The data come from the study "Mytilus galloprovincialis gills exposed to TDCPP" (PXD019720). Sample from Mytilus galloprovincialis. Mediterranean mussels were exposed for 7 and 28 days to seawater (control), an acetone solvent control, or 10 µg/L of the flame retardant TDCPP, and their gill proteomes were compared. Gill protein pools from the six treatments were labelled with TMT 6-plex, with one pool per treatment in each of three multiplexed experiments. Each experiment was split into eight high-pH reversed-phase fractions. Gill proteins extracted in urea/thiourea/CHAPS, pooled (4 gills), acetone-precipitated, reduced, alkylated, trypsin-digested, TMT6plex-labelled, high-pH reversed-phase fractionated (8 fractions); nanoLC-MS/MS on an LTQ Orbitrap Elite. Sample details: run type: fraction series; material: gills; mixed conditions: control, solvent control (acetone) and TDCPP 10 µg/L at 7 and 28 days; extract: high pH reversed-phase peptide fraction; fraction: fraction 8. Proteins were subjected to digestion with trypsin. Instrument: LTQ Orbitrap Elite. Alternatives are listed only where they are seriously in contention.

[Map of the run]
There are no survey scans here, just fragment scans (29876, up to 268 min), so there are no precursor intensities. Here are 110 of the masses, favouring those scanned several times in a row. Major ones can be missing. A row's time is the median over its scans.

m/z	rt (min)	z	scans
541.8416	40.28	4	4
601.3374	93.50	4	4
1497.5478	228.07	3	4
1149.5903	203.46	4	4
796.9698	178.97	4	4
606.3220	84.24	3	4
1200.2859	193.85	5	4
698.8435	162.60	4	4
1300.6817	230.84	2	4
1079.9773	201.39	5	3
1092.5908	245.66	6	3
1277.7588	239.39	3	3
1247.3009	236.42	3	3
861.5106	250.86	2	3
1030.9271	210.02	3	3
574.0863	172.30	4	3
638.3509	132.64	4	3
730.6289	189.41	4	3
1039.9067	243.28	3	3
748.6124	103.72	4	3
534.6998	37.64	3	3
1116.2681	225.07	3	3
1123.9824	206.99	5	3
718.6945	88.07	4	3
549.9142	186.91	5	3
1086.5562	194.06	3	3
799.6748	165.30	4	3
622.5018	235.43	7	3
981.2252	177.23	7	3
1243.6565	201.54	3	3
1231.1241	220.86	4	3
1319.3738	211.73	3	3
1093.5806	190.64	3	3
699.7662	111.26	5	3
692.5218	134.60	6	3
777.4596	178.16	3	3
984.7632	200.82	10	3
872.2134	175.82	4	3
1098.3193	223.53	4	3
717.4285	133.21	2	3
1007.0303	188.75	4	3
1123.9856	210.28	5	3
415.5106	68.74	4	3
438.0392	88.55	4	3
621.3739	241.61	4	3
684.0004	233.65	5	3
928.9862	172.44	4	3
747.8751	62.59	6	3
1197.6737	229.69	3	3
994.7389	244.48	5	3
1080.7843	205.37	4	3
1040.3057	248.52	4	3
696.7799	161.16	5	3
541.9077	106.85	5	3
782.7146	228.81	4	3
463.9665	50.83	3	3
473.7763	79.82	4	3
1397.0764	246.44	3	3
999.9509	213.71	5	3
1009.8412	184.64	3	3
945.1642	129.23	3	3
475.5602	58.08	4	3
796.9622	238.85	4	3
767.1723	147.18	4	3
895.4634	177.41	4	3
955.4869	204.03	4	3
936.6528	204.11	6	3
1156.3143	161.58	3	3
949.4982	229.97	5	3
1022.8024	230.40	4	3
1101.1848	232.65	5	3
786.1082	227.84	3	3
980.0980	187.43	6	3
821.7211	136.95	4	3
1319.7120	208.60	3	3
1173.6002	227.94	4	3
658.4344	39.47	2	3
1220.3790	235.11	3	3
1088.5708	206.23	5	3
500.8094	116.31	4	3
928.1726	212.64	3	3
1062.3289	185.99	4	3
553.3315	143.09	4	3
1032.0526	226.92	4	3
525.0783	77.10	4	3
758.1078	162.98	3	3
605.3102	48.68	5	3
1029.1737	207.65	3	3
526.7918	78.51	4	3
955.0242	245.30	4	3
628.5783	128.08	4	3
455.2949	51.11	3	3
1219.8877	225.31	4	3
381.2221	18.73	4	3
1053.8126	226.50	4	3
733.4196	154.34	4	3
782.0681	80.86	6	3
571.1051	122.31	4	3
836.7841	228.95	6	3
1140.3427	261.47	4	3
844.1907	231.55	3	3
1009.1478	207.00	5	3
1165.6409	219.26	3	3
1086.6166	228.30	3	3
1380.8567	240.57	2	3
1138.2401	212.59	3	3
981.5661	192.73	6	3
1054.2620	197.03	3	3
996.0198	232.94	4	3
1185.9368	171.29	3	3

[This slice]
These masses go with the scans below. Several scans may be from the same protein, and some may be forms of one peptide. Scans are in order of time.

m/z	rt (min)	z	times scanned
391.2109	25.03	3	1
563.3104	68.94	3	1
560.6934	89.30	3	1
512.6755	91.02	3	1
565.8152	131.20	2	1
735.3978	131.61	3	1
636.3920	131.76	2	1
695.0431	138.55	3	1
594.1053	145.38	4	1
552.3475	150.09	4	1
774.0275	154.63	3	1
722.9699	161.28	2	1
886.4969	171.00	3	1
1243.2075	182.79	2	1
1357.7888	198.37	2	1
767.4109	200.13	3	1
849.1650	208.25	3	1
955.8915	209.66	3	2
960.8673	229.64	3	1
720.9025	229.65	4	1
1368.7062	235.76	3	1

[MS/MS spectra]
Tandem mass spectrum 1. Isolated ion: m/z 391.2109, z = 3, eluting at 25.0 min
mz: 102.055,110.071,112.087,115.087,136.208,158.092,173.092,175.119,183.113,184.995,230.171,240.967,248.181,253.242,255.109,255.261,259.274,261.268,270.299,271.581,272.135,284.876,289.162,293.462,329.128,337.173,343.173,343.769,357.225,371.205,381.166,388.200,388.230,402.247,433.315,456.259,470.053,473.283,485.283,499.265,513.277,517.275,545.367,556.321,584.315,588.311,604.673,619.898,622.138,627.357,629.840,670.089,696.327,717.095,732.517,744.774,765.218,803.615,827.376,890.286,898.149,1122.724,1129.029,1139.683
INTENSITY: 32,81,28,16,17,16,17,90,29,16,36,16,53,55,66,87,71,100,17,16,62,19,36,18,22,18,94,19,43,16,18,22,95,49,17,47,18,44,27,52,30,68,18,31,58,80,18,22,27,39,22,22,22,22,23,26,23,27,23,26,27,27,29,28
Fragment ions:
y3	388.230
b3	343.173
y1	175.119
y5	588.311
y4	517.275
y2-NH3	272.135
b5	584.315
y4-H2O	499.265
b4	456.259
y2	289.162
imm(E)	102.055
a5	556.321
int(DRLQ)	513.277
imm(R-NH3)	112.087
y1-NH3	158.092
y3-NH3	371.205
Suggested sequence: ADRLQAEVNR
Conf.: 0.99

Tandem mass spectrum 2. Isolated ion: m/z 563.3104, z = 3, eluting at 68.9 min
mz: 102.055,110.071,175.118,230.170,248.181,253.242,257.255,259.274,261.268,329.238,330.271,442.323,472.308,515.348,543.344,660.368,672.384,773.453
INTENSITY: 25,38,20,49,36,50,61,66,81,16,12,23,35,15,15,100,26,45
Fragment ions:
y6	660.368
tag ion	230.170
y7	773.453
b2	472.308
b4	672.384
imm(E)	102.055
y1	175.118
a3	515.348
b3	543.344
a1	330.271
Suggested sequence: K(+229.16)NAENELGEVTVR
Conf.: 0.95

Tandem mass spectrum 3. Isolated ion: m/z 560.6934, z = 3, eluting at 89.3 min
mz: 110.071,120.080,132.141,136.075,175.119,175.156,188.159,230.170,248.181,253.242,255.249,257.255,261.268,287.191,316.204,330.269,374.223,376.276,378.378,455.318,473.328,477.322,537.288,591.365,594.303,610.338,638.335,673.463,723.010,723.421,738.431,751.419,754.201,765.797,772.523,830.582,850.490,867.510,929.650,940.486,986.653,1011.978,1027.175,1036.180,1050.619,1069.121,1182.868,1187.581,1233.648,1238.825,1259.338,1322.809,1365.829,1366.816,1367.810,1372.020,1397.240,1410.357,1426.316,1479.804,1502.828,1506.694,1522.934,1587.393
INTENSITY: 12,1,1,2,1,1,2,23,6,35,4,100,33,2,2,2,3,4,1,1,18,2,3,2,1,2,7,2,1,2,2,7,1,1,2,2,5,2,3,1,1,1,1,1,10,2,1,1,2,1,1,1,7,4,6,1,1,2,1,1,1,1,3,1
Fragment ions:
tag ion	230.170
y2	473.328
b4	638.335
b5	751.419
b6	850.490
y1	376.276
b3	537.288
b2	374.223
y4	929.650
y3	830.582
imm(Y)	136.075
a5	723.421
a4	610.338
b1	287.191
y2-H2O	455.318
Suggested sequence: (+229.16)-GSYTLVK(+229.16)PK(+229.16)
Conf.: 0.99

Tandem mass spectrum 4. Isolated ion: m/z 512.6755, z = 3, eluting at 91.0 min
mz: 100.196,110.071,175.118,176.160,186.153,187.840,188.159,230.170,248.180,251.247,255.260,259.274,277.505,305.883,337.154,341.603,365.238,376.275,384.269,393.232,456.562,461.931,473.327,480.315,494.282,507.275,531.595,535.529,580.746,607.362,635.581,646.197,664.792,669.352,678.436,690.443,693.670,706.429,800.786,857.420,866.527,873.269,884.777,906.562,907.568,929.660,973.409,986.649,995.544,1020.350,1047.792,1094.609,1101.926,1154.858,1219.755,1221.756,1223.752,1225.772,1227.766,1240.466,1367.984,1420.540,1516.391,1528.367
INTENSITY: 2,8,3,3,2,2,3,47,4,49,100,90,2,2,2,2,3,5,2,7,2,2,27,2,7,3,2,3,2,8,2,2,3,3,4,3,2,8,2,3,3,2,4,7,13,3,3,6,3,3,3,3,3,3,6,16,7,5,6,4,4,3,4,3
Relative to scan 3, the neutral mass is about 144.05 Da lighter. Shared peaks include that scan's y1, y2 and y4. Shifted by that mass: scan 3's b3 to 393.232 (b1 here), b4 to 494.282 (b2 here), b5 to 607.362 (b3 here), b6 to 706.429 (b4 here).
Fragment ions:
tag ion	230.170
y2	473.327
b3	607.362
b4	706.429
b2	494.282
b1	393.232
y1	376.275
a4	678.436
y4	929.660
a1	365.238
Suggested sequence: (+229.16)-YTLVK(+229.16)PK(+229.16)
Conf.: 0.90

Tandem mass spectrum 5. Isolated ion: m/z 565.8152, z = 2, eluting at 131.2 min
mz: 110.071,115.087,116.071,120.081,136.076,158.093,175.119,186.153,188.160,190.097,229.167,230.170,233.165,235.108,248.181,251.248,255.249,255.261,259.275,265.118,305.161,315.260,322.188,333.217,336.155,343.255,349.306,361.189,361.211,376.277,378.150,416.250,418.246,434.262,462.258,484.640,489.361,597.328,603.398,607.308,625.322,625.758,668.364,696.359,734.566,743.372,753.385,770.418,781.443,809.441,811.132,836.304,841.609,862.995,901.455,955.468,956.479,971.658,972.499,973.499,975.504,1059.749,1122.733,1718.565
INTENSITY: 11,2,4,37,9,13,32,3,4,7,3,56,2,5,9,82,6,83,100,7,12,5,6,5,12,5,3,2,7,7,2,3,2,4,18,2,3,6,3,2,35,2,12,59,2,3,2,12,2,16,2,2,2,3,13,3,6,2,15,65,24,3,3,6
Fragment ions:
b4	696.359
tag ion	230.170
imm(F)	120.081
b3	625.322
y1	175.119
b2	462.258
b5	809.441
y1-NH3	158.093
y2-NH3	305.161
a4	668.364
y6	770.418
int(TYA)	336.155
imm(Y)	136.076
b1	361.211
a3	597.328
y2	322.188
a1	333.217
a2	434.262
y3-NH3	418.246
b3-H2O	607.308
a5	781.443
Suggested sequence: (+229.16)-MTYALFR
Conf.: 0.99

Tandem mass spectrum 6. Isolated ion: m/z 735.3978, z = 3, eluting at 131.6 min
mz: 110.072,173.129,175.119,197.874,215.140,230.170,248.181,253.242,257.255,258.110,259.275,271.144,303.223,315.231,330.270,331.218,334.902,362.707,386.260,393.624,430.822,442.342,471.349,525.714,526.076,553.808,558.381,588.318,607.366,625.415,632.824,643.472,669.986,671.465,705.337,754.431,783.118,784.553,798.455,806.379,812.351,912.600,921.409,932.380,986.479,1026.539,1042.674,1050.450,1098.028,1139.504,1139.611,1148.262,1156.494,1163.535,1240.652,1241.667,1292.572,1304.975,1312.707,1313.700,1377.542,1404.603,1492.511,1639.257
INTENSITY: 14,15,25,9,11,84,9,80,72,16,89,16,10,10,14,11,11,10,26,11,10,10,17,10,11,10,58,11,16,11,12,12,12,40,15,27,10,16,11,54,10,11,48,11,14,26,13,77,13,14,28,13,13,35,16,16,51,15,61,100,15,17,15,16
Fragment ions:
tag ion	230.170
y8	1050.450
int(SIK(+229.16))	558.381
y6	806.379
y10	1292.572
y7	921.409
b4	671.465
y9	1163.535
y1	175.119
b5	784.553
a2	173.129
y5	705.337
a4	643.472
b6	912.600
Suggested sequence: LSIK(+229.16)IQELEDTC(+57.02)EQLR
Conf.: 0.95

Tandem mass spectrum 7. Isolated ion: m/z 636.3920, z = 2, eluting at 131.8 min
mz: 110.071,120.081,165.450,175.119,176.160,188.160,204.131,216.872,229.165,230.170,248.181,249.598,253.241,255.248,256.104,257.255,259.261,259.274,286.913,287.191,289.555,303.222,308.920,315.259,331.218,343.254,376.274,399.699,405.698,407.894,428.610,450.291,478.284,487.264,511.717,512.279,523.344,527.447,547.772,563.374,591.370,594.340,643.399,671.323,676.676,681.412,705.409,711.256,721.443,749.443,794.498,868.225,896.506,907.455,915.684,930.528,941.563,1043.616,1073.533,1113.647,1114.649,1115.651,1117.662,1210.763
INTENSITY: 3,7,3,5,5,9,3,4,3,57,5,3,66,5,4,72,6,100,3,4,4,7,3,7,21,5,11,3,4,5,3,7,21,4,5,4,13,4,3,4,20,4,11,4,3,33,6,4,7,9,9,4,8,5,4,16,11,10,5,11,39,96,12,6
Fragment ions:
tag ion	230.170
y4	681.412
b2	478.284
b1	331.218
b3	591.370
y2	523.344
y1	376.274
y6	941.563
y5	794.498
b5	749.443
b6	896.506
a1	303.222
a2	450.291
imm(F)	120.081
a5	721.443
a3	563.374
Suggested sequence: (+229.16)-TFIGTFK(+229.16)
Conf.: 0.95

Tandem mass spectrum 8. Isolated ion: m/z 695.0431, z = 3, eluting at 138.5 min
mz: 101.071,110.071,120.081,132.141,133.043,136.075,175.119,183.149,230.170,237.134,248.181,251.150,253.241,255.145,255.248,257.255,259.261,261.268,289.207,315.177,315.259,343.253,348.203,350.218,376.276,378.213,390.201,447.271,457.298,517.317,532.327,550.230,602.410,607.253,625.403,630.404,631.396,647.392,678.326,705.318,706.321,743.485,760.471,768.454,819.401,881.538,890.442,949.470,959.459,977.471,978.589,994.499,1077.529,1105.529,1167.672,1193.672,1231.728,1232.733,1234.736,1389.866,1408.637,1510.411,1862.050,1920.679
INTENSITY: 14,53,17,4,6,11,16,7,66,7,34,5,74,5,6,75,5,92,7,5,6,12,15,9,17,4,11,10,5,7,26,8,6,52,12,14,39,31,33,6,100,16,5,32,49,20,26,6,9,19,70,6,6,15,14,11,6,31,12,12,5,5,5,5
Fragment ions:
b4	706.321
y8	978.589
tag ion	230.170
imm(H)	110.071
b3	607.253
b5	819.401
y5	631.396
a4	678.326
y6	768.454
y4	532.327
b6	890.442
y7	881.538
b7	977.471
y1	175.119
int(PLH)	348.203
b8	1105.529
imm(Q)	101.071
y10	1193.672
b1	390.201
int(PLHV)	447.271
int(LHV)	350.218
b7-H2O	959.459
b2	550.230
int(HV)	237.134
imm(C(cam))	133.043
int(LH)	251.150
Suggested sequence: (+229.16)-C(+57.02)C(+57.02)GVLASQPLHVIMIR
Conf.: 0.99

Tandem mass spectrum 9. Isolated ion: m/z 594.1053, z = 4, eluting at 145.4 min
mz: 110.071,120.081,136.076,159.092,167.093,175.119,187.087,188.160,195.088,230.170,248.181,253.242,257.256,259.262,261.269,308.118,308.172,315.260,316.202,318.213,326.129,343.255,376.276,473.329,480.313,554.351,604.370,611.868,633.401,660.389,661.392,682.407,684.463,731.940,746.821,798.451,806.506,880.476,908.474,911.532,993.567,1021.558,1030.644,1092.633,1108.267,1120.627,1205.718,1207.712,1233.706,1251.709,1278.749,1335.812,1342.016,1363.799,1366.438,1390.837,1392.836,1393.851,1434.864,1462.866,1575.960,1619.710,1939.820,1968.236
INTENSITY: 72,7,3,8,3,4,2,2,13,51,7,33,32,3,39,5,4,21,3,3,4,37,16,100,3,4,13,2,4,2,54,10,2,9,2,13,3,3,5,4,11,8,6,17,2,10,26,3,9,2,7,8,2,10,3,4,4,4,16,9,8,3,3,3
Fragment ions:
y2	473.329
imm(H)	110.071
y4	661.392
tag ion	230.170
b1	343.255
a1	315.260
y1	376.276
int(HG)	195.088
y5	798.451
y3	604.370
b11++	682.407
b11	1363.799
b12++	731.940
b10-NH3	1233.706
b12	1462.866
imm(W)	159.092
a11	1335.812
b13	1575.960
int(HGM)	326.129
y6	911.532
int(IHG)	308.172
b4	554.351
b6-NH3	806.506
int(HG-CO)	167.093
Suggested sequence: (+229.16)-IPGGIRPGSWIVIHGMPK(+229.16)
Conf.: 0.99

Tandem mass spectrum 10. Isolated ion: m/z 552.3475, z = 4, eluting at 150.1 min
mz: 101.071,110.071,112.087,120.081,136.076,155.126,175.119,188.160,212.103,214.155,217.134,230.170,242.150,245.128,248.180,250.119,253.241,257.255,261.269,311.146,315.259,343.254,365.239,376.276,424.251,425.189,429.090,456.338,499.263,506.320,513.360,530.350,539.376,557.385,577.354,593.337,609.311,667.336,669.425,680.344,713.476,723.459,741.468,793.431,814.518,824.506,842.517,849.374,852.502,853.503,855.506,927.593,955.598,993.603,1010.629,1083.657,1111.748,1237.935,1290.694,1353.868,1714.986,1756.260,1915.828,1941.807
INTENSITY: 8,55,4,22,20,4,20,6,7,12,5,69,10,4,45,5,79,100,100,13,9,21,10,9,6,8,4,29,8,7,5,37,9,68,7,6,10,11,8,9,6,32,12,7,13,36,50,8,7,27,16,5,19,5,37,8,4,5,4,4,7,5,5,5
Fragment ions:
tag ion	230.170
b3	557.385
b6	842.517
y8	1010.629
y3	530.350
b6-H2O	824.506
b5-H2O	723.459
b2	456.338
b1	343.254
b7	955.598
a6	814.518
b5	741.468
b3-H2O	539.376
y1	376.276
a1	315.259
b8	1083.657
imm(Q)	101.071
y4-NH3	669.425
int(PGG)	212.103
a5	713.476
y8-NH3	993.603
imm(R-NH3)	112.087
Suggested sequence: (+229.16)-IITPSTLQIPGGLRPGK(+229.16)
Conf.: 0.99

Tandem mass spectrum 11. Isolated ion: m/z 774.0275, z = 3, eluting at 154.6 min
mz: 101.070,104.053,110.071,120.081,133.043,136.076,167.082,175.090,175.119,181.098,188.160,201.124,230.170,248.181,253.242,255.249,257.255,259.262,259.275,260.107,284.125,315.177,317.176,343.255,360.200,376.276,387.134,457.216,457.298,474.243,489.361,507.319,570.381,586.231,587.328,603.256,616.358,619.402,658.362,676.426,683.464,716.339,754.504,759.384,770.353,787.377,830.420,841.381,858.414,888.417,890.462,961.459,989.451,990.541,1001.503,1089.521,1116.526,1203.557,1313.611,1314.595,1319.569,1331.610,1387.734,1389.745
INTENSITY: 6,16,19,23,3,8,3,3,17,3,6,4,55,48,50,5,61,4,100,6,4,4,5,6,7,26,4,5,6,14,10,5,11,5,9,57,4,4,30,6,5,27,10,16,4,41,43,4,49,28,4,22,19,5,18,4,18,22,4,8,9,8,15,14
Fragment ions:
b5	603.256
b8	858.414
a8	830.420
b7	787.377
y6	658.362
y8	888.417
b6	716.339
a9	961.459
y11	1203.557
b9	989.451
y9	1001.503
y10	1116.526
y1	175.119
a7	759.384
imm(M)	104.053
y4	474.243
b12	1319.569
y5	587.328
y12-NH3	1314.595
y12	1331.610
y3	360.200
imm(Q)	101.070
b5-NH3	586.231
y4-NH3	457.216
y12-H2O	1313.611
b7-NH3	770.353
b8-NH3	841.381
Suggested sequence: RMEADIAAMQSDLDDALNGQR
Conf.: 0.99

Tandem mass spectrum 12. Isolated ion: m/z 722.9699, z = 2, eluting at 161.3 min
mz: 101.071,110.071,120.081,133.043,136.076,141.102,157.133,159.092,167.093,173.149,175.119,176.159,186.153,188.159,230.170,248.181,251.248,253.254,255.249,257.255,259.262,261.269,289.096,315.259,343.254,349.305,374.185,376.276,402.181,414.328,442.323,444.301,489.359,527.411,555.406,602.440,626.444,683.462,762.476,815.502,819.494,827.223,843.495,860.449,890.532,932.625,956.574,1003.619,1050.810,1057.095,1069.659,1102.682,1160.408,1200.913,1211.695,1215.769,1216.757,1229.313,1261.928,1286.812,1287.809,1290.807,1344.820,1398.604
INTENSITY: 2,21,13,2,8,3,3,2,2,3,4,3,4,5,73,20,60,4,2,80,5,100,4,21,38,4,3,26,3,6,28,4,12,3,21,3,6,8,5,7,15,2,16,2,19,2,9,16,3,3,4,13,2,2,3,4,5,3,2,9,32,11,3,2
Fragment ions:
tag ion	230.170
b1	343.254
b2	442.323
y1	376.276
a1	315.259
b3	555.406
y6	890.532
y7	1003.619
b6	843.495
y5	819.494
y8	1102.682
y2	489.359
b7	956.574
b5	683.462
a6	815.502
b4	626.444
a2	414.328
y4	762.476
int(AGC(+57.02))	289.096
b8	1069.659
int(IAGC(+57.02))	402.181
y3	602.440
a3	527.411
imm(C(cam))	133.043
Suggested sequence: (+229.16)-LVIAGC(+57.02)LLK(+229.16)
Conf.: 0.99

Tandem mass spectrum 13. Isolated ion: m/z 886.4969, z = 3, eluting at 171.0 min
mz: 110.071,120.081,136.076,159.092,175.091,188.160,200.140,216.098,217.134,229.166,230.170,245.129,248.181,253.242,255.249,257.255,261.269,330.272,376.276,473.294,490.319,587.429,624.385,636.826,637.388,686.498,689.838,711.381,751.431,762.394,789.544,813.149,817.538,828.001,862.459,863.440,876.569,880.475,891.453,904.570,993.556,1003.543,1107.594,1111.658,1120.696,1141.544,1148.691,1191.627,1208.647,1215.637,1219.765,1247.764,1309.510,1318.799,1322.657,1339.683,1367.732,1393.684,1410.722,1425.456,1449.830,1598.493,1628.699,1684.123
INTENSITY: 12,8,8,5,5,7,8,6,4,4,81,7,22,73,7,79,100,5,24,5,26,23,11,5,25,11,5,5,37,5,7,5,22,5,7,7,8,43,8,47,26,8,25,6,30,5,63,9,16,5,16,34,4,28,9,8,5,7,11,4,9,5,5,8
Fragment ions:
tag ion	230.170
b6	1148.691
b4	904.570
y5	880.475
y4	751.431
b7	1247.764
a6	1120.696
b8	1318.799
y6	993.556
y2	490.319
y7	1107.594
y3	637.388
y1	376.276
b1	587.429
b3	817.538
y8	1208.647
a7	1219.765
b2	686.498
b7++	624.385
y10	1410.722
b9	1449.830
y8-NH3	1191.627
y9-NH3	1322.657
y9	1339.683
a4	876.569
imm(F)	120.081
a3	789.544
y5-H2O	862.459
y5-NH3	863.440
int(PF)	245.129
int(TN)	216.098
y2-NH3	473.294
int(PF-CO)	217.134
Suggested sequence: (+229.16)-K(+229.16)VMSPFVAMTNIENFNK(+229.16)
Conf.: 0.99

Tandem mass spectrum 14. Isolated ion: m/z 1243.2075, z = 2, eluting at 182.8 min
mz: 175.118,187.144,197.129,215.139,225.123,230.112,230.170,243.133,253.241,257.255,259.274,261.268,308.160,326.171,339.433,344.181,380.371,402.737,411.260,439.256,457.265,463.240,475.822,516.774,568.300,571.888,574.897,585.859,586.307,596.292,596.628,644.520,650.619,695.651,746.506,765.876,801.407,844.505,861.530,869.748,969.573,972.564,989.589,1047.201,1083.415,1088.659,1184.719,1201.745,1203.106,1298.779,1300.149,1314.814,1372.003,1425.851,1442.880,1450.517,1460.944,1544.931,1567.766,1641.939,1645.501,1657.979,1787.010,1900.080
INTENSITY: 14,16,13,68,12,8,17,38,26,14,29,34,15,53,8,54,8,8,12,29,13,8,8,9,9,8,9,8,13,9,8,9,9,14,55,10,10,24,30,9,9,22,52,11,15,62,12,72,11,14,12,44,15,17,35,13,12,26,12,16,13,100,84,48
Fragment ions:
y12	1657.979
y13	1787.010
y8	1201.745
a2	215.139
y7	1088.659
y4	746.506
b3	344.181
b3-H2O	326.171
y6	989.589
y14	1900.080
y9	1314.814
b2	243.133
y10	1442.880
y5	861.530
b4-H2O	439.256
y5-NH3	844.505
y6-NH3	972.564
y10-NH3	1425.851
tag ion	230.170
y1	175.118
b5	586.307
b4	457.265
b2-H2O	225.123
y8-NH3	1184.719
b5-H2O	568.300
int(TQ)	230.112
Suggested sequence: EITIELENTQIIVQDLTK(+229.16)R
Conf.: 0.99

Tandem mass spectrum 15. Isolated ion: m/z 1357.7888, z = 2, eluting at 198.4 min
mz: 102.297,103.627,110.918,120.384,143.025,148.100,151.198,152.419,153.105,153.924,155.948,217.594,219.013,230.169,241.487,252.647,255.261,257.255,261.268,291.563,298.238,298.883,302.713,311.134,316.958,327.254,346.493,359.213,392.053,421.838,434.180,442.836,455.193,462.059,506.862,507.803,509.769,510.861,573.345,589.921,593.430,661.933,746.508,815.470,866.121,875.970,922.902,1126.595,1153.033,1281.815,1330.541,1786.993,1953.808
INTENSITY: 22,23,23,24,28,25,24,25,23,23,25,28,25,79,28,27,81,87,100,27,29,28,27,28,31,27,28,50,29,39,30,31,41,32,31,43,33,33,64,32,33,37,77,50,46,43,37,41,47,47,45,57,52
Against scan 14, this peptide measures about 229.16 Da heavier. The peaks in common include scan 14's y4. Shifted by that mass: that scan's b3 to 573.345, b5 to 815.470.
Fragment ions:
tag ion	230.169
y4	746.508
b3	573.345
b1	359.213
b5	815.470
Suggested sequence: (+229.16)-EITIELENTQIIVQDLTK(+229.16)R
Conf.: 0.90

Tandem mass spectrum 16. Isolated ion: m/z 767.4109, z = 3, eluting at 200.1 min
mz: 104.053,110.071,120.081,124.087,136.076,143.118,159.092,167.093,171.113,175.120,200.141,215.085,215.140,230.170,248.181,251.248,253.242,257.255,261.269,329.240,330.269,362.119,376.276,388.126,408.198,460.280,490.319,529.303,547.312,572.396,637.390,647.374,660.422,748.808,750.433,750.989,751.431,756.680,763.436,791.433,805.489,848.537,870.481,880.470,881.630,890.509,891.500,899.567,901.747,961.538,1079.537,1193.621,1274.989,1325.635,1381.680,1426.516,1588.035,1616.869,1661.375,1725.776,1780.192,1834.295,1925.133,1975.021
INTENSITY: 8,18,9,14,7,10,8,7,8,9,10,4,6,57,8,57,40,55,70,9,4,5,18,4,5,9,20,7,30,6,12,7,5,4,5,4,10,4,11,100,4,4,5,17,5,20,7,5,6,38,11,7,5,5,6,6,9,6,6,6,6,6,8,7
Relative to scan 13, the neutral mass is about 357.26 Da lighter. Recurring here: scan 13's y1, y2, y3, y4 and y5. Moved by the same mass: scan 13's b2 to 329.240 (b1 here), b3 to 460.280 (b2 here), b4 to 547.312 (b3 here), b6 to 791.433 (b5 here), b7 to 890.509 (b6 here).
Fragment ions:
b5	791.433
tag ion	230.170
b7	961.538
b3	547.312
b6	890.509
y2	490.319
y1	376.276
y5	880.470
y3	637.390
a5	763.436
y4	751.431
imm(F)	120.081
b2	460.280
b1	329.240
imm(M)	104.053
b9	1193.621
b3-H2O	529.303
Suggested sequence: (+229.16)-VMSPFVAMTNIENFNK(+229.16)
Conf.: 0.99

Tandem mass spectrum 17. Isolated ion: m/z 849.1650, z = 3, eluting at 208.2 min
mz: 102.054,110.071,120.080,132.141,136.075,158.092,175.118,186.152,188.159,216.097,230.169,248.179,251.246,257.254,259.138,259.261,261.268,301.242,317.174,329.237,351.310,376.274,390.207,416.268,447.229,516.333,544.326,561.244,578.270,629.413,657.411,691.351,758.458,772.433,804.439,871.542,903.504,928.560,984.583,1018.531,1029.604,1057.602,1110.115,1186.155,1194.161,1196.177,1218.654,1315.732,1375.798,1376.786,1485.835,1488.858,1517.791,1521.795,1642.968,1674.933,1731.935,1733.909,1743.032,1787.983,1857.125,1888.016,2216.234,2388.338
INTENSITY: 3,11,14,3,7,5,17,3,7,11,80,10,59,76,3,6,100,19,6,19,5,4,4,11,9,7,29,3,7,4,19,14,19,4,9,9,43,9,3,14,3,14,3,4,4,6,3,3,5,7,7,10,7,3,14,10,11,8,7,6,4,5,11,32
Fragment ions:
tag ion	230.169
y9	903.504
b3	544.326
b4	657.411
b5	758.458
a1	301.242
b1	329.237
y1	175.118
y10	1018.531
b8	1057.602
y7	691.351
b11	1642.968
b2	416.268
int(GGT)	216.097
y14	1674.933
y12	1488.858
b7	928.560
b6	871.542
y8	804.439
y5	447.229
a3	516.333
y6	578.270
y11	1375.798
y1-NH3	158.092
a4	629.413
y4	390.207
y2-NH3	259.138
imm(E)	102.054
a8	1029.604
y6-NH3	561.244
Suggested sequence: (+229.16)-VSQITLGEIK(+229.16)DVILMGGGTR
Conf.: 0.99

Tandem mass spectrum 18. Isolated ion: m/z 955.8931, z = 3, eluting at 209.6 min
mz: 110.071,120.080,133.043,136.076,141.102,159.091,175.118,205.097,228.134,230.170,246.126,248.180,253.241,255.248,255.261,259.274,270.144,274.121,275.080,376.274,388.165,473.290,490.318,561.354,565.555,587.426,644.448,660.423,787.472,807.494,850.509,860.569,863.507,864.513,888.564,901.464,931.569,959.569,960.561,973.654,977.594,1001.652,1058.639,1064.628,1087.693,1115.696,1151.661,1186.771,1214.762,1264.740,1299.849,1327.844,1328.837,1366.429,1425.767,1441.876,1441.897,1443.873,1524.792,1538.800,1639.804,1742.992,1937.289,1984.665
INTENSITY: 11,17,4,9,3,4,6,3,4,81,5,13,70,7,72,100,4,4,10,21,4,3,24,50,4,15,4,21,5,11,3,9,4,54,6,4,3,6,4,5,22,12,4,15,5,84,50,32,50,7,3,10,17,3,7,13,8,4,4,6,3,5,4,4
Fragment ions:
b6	1115.696
tag ion	230.170
y6	864.513
y9	1151.661
y3	561.354
b7	1214.762
a7	1186.771
y2	490.318
y7	977.594
y4	660.423
y1	376.274
imm(F)	120.080
b1	587.426
y8	1064.628
b5	1001.652
y5	807.494
int(NC(+57.02))	275.080
b8	1327.844
a4	860.569
b9	1441.897
y10	1264.740
b4	888.564
a5	973.654
int(C(+57.02)I-CO)	246.126
a6	1087.693
y7-NH3	960.561
int(LN)	228.134
imm(C(cam))	133.043
int(C(+57.02)I)	274.121
int(INC(+57.02))	388.165
b2	644.448
int(GF)	205.097
y2-NH3	473.290
a8	1299.849
Suggested sequence: (+229.16)-K(+229.16)GPFLNVINC(+57.02)ISSLGFVANK(+229.16)
Conf.: 0.99

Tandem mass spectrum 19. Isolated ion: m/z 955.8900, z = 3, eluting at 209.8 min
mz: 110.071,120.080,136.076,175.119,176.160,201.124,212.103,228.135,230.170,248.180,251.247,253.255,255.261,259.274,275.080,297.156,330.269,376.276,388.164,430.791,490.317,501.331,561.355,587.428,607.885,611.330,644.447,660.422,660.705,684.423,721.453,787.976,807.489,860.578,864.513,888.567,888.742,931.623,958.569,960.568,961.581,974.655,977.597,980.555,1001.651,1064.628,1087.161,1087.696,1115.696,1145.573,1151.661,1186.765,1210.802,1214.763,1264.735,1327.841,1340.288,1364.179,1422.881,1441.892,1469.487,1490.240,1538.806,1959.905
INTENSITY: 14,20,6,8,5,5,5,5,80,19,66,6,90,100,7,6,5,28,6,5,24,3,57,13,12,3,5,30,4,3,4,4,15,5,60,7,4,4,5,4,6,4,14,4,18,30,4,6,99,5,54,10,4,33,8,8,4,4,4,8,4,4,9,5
The same precursor as scan 18 and at about the same time. Recurring here: that scan's y3, y4, y5, y6, y7, y8, y9 and y10.
Fragment ions:
b6	1115.696
tag ion	230.170
y6	864.513
y3	561.355
y9	1151.661
b7	1214.763
y4	660.422
y8	1064.628
y1	376.276
y2	490.317
imm(F)	120.080
b5	1001.651
y5	807.489
y7	977.597
b1	587.428
b7++	607.885
a7	1186.765
y12	1538.806
b9	1441.892
b8	1327.841
y10	1264.735
int(NC(+57.02))	275.080
b4	888.567
a6	1087.696
int(INC(+57.02))	388.164
int(IS)	201.124
b2	644.447
int(LN)	228.135
a4	860.578
y7-NH3	960.568
b9++	721.453
b5++	501.331
Suggested sequence: (+229.16)-K(+229.16)GPFLNVINC(+57.02)ISSLGFVANK(+229.16)
Conf.: 0.99

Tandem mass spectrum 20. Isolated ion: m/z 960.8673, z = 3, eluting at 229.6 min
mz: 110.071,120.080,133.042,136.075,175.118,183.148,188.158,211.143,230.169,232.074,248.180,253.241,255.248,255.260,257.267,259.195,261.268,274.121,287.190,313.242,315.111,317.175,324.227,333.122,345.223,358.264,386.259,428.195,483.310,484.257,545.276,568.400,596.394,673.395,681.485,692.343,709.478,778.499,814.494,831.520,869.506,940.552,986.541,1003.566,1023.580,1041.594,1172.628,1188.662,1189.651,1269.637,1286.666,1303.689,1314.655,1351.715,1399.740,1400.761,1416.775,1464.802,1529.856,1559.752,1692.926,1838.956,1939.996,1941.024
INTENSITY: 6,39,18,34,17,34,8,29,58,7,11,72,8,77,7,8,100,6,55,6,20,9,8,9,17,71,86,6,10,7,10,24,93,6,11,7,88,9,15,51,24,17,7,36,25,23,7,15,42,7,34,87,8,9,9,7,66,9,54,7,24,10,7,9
Fragment ions:
b4	596.394
b5	709.478
y9	1303.689
b2	386.259
a2	358.264
y10	1416.775
tag ion	230.169
b1	287.190
y11	1529.856
y5	831.520
y8	1189.651
imm(F)	120.080
y7	1003.566
int(PI-CO)	183.148
y9-NH3	1286.666
imm(Y)	136.075
int(PI)	211.143
b8-H2O	1023.580
y12	1692.926
b6	869.506
a4	568.400
b8	1041.594
int(C(+57.02)AT-H2O)	315.111
imm(C(cam))	133.042
y3	345.223
y1	175.118
b7	940.552
y5-NH3	814.494
b9	1188.662
a5	681.485
b3	483.310
b11	1464.802
int(C(+57.02)AT)	333.122
y10-NH3	1399.740
b10	1351.715
y14	1941.024
int(PII)	324.227
a1	259.195
int(C(+57.02)A)	232.074
y7-NH3	986.541
y8-NH3	1172.628
int(PIIC(+57.02))	484.257
int(IC(+57.02))	274.121
Suggested sequence: (+229.16)-GVPIIC(+57.02)ATFYLINWGDK(+229.16)EGLR
Conf.: 0.99

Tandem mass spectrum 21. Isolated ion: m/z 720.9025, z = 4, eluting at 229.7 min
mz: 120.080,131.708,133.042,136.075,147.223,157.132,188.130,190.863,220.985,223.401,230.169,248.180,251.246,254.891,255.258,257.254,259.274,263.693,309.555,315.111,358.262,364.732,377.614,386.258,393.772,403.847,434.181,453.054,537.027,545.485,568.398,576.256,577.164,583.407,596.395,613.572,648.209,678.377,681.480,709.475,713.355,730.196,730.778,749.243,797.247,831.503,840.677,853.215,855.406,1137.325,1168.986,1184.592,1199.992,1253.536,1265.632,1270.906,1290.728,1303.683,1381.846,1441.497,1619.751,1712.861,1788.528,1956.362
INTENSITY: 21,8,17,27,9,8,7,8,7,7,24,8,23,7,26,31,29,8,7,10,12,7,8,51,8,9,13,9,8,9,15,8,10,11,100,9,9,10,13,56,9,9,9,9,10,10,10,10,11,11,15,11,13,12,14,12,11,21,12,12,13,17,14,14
Same neutral mass as scan 20, in a different charge state and at about the same time. Recurring here: that scan's b2, b4, b5 and y9.
Fragment ions:
b4	596.395
b5	709.475
b2	386.258
imm(Y)	136.075
tag ion	230.169
imm(F)	120.080
y9	1303.683
imm(C(cam))	133.042
a4	568.398
a2	358.262
Suggested sequence: (+229.16)-GVPIIC(+57.02)ATFYLINWGDK(+229.16)EGLR
Conf.: 0.60

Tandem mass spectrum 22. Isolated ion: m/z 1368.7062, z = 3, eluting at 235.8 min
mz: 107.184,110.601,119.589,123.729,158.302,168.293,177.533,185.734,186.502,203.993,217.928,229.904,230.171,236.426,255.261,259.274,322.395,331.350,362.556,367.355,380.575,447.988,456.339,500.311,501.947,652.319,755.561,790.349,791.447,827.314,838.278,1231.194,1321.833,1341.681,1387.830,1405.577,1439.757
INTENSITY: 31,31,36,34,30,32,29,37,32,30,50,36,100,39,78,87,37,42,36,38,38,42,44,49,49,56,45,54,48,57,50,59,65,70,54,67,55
Fragment ions: none
Suggested sequence: unidentified

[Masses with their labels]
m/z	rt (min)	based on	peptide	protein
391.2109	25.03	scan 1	ADRLQAEVNR	Paramyosin (O96064)
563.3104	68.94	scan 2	K(+229.16)NAENELGEVTVR	Paramyosin (O96064)
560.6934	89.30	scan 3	(+229.16)-GSYTLVK(+229.16)PK(+229.16)	a variant or close relative of apelB
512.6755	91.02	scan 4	(+229.16)-YTLVK(+229.16)PK(+229.16)	apelB
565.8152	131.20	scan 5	(+229.16)-MTYALFR	Cytochrome b-c1 complex subunit 8 (A0A8B6EZJ9)
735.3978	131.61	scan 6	LSIK(+229.16)IQELEDTC(+57.02)EQLR	Paramyosin (O96064)
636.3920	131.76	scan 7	(+229.16)-TFIGTFK(+229.16)	Sm protein B (A0A8B6BQ12)
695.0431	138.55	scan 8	(+229.16)-C(+57.02)C(+57.02)GVLASQPLHVIMIR	Mitochondrial carrier (A0A8B6CZS1)
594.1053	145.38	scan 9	(+229.16)-IPGGIRPGSWIVIHGMPK(+229.16)	Galectin 1 (A0A0C5Q4E5)
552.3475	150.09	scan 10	(+229.16)-IITPSTLQIPGGLRPGK(+229.16)	Galectin 1 (A0A0C5Q4E5)
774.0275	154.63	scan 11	RMEADIAAMQSDLDDALNGQR	Paramyosin (O96064)
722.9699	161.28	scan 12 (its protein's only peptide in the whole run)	(+229.16)-LVIAGC(+57.02)LLK(+229.16)	Short-chain specific acyl-CoA dehydrogenase, mitochondrial (A0A8B6E2Q4) (rests on one peptide)
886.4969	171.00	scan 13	(+229.16)-K(+229.16)VMSPFVAMTNIENFNK(+229.16)	Transgelin-like protein-6 (A0A0K0YB42)
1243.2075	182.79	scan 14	EITIELENTQIIVQDLTK(+229.16)R	Paramyosin (O96064)
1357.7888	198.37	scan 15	(+229.16)-EITIELENTQIIVQDLTK(+229.16)R	Paramyosin (O96064)
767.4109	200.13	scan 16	(+229.16)-VMSPFVAMTNIENFNK(+229.16)	Transgelin-like protein-6 (A0A0K0YB42)
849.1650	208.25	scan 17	(+229.16)-VSQITLGEIK(+229.16)DVILMGGGTR	Hypoxia up-regulated protein 1 (A0A8B6D4X4)
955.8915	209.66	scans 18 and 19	(+229.16)-K(+229.16)GPFLNVINC(+57.02)ISSLGFVANK(+229.16)	Transgelin-like protein-6 (A0A0K0YB42)
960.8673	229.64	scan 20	(+229.16)-GVPIIC(+57.02)ATFYLINWGDK(+229.16)EGLR	Cytochrome b-c1 complex subunit 8 (A0A8B6EZJ9)
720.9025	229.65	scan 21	(+229.16)-GVPIIC(+57.02)ATFYLINWGDK(+229.16)EGLR (uncertain)	Cytochrome b-c1 complex subunit 8 (A0A8B6EZJ9), if the peptide is right
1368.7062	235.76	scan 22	unknown	-

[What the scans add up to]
- Scans 1, 2, 6, 11, 14 and 15: 5 peptides of Paramyosin (O96064). These scans cover residues 318-333, 352-370, 626-638, 655-675 and 681-690 of its 864 residues.
- Scans 3 and 4: 2 peptides of Apextrin-like protein (apelB, G0YL86) or of its close relatives.
- Scans 5 and 20: 2 peptides of Cytochrome b-c1 complex subunit 8 (MGAL_10B082329, A0A8B6EZJ9). These scans cover residues 43-70 of its 83 residues. Scan 21 may belong here too.
- Scans 9 and 10: 2 peptides of Galectin 1 (A0A0C5Q4E5). These scans cover residues 8-24 and 427-444 of its 555 residues.
- Scans 13, 16, 18 and 19: 3 peptides of Transgelin-like protein-6 (A0A0K0YB42). These scans cover residues 90-106 and 129-148 of its 166 residues.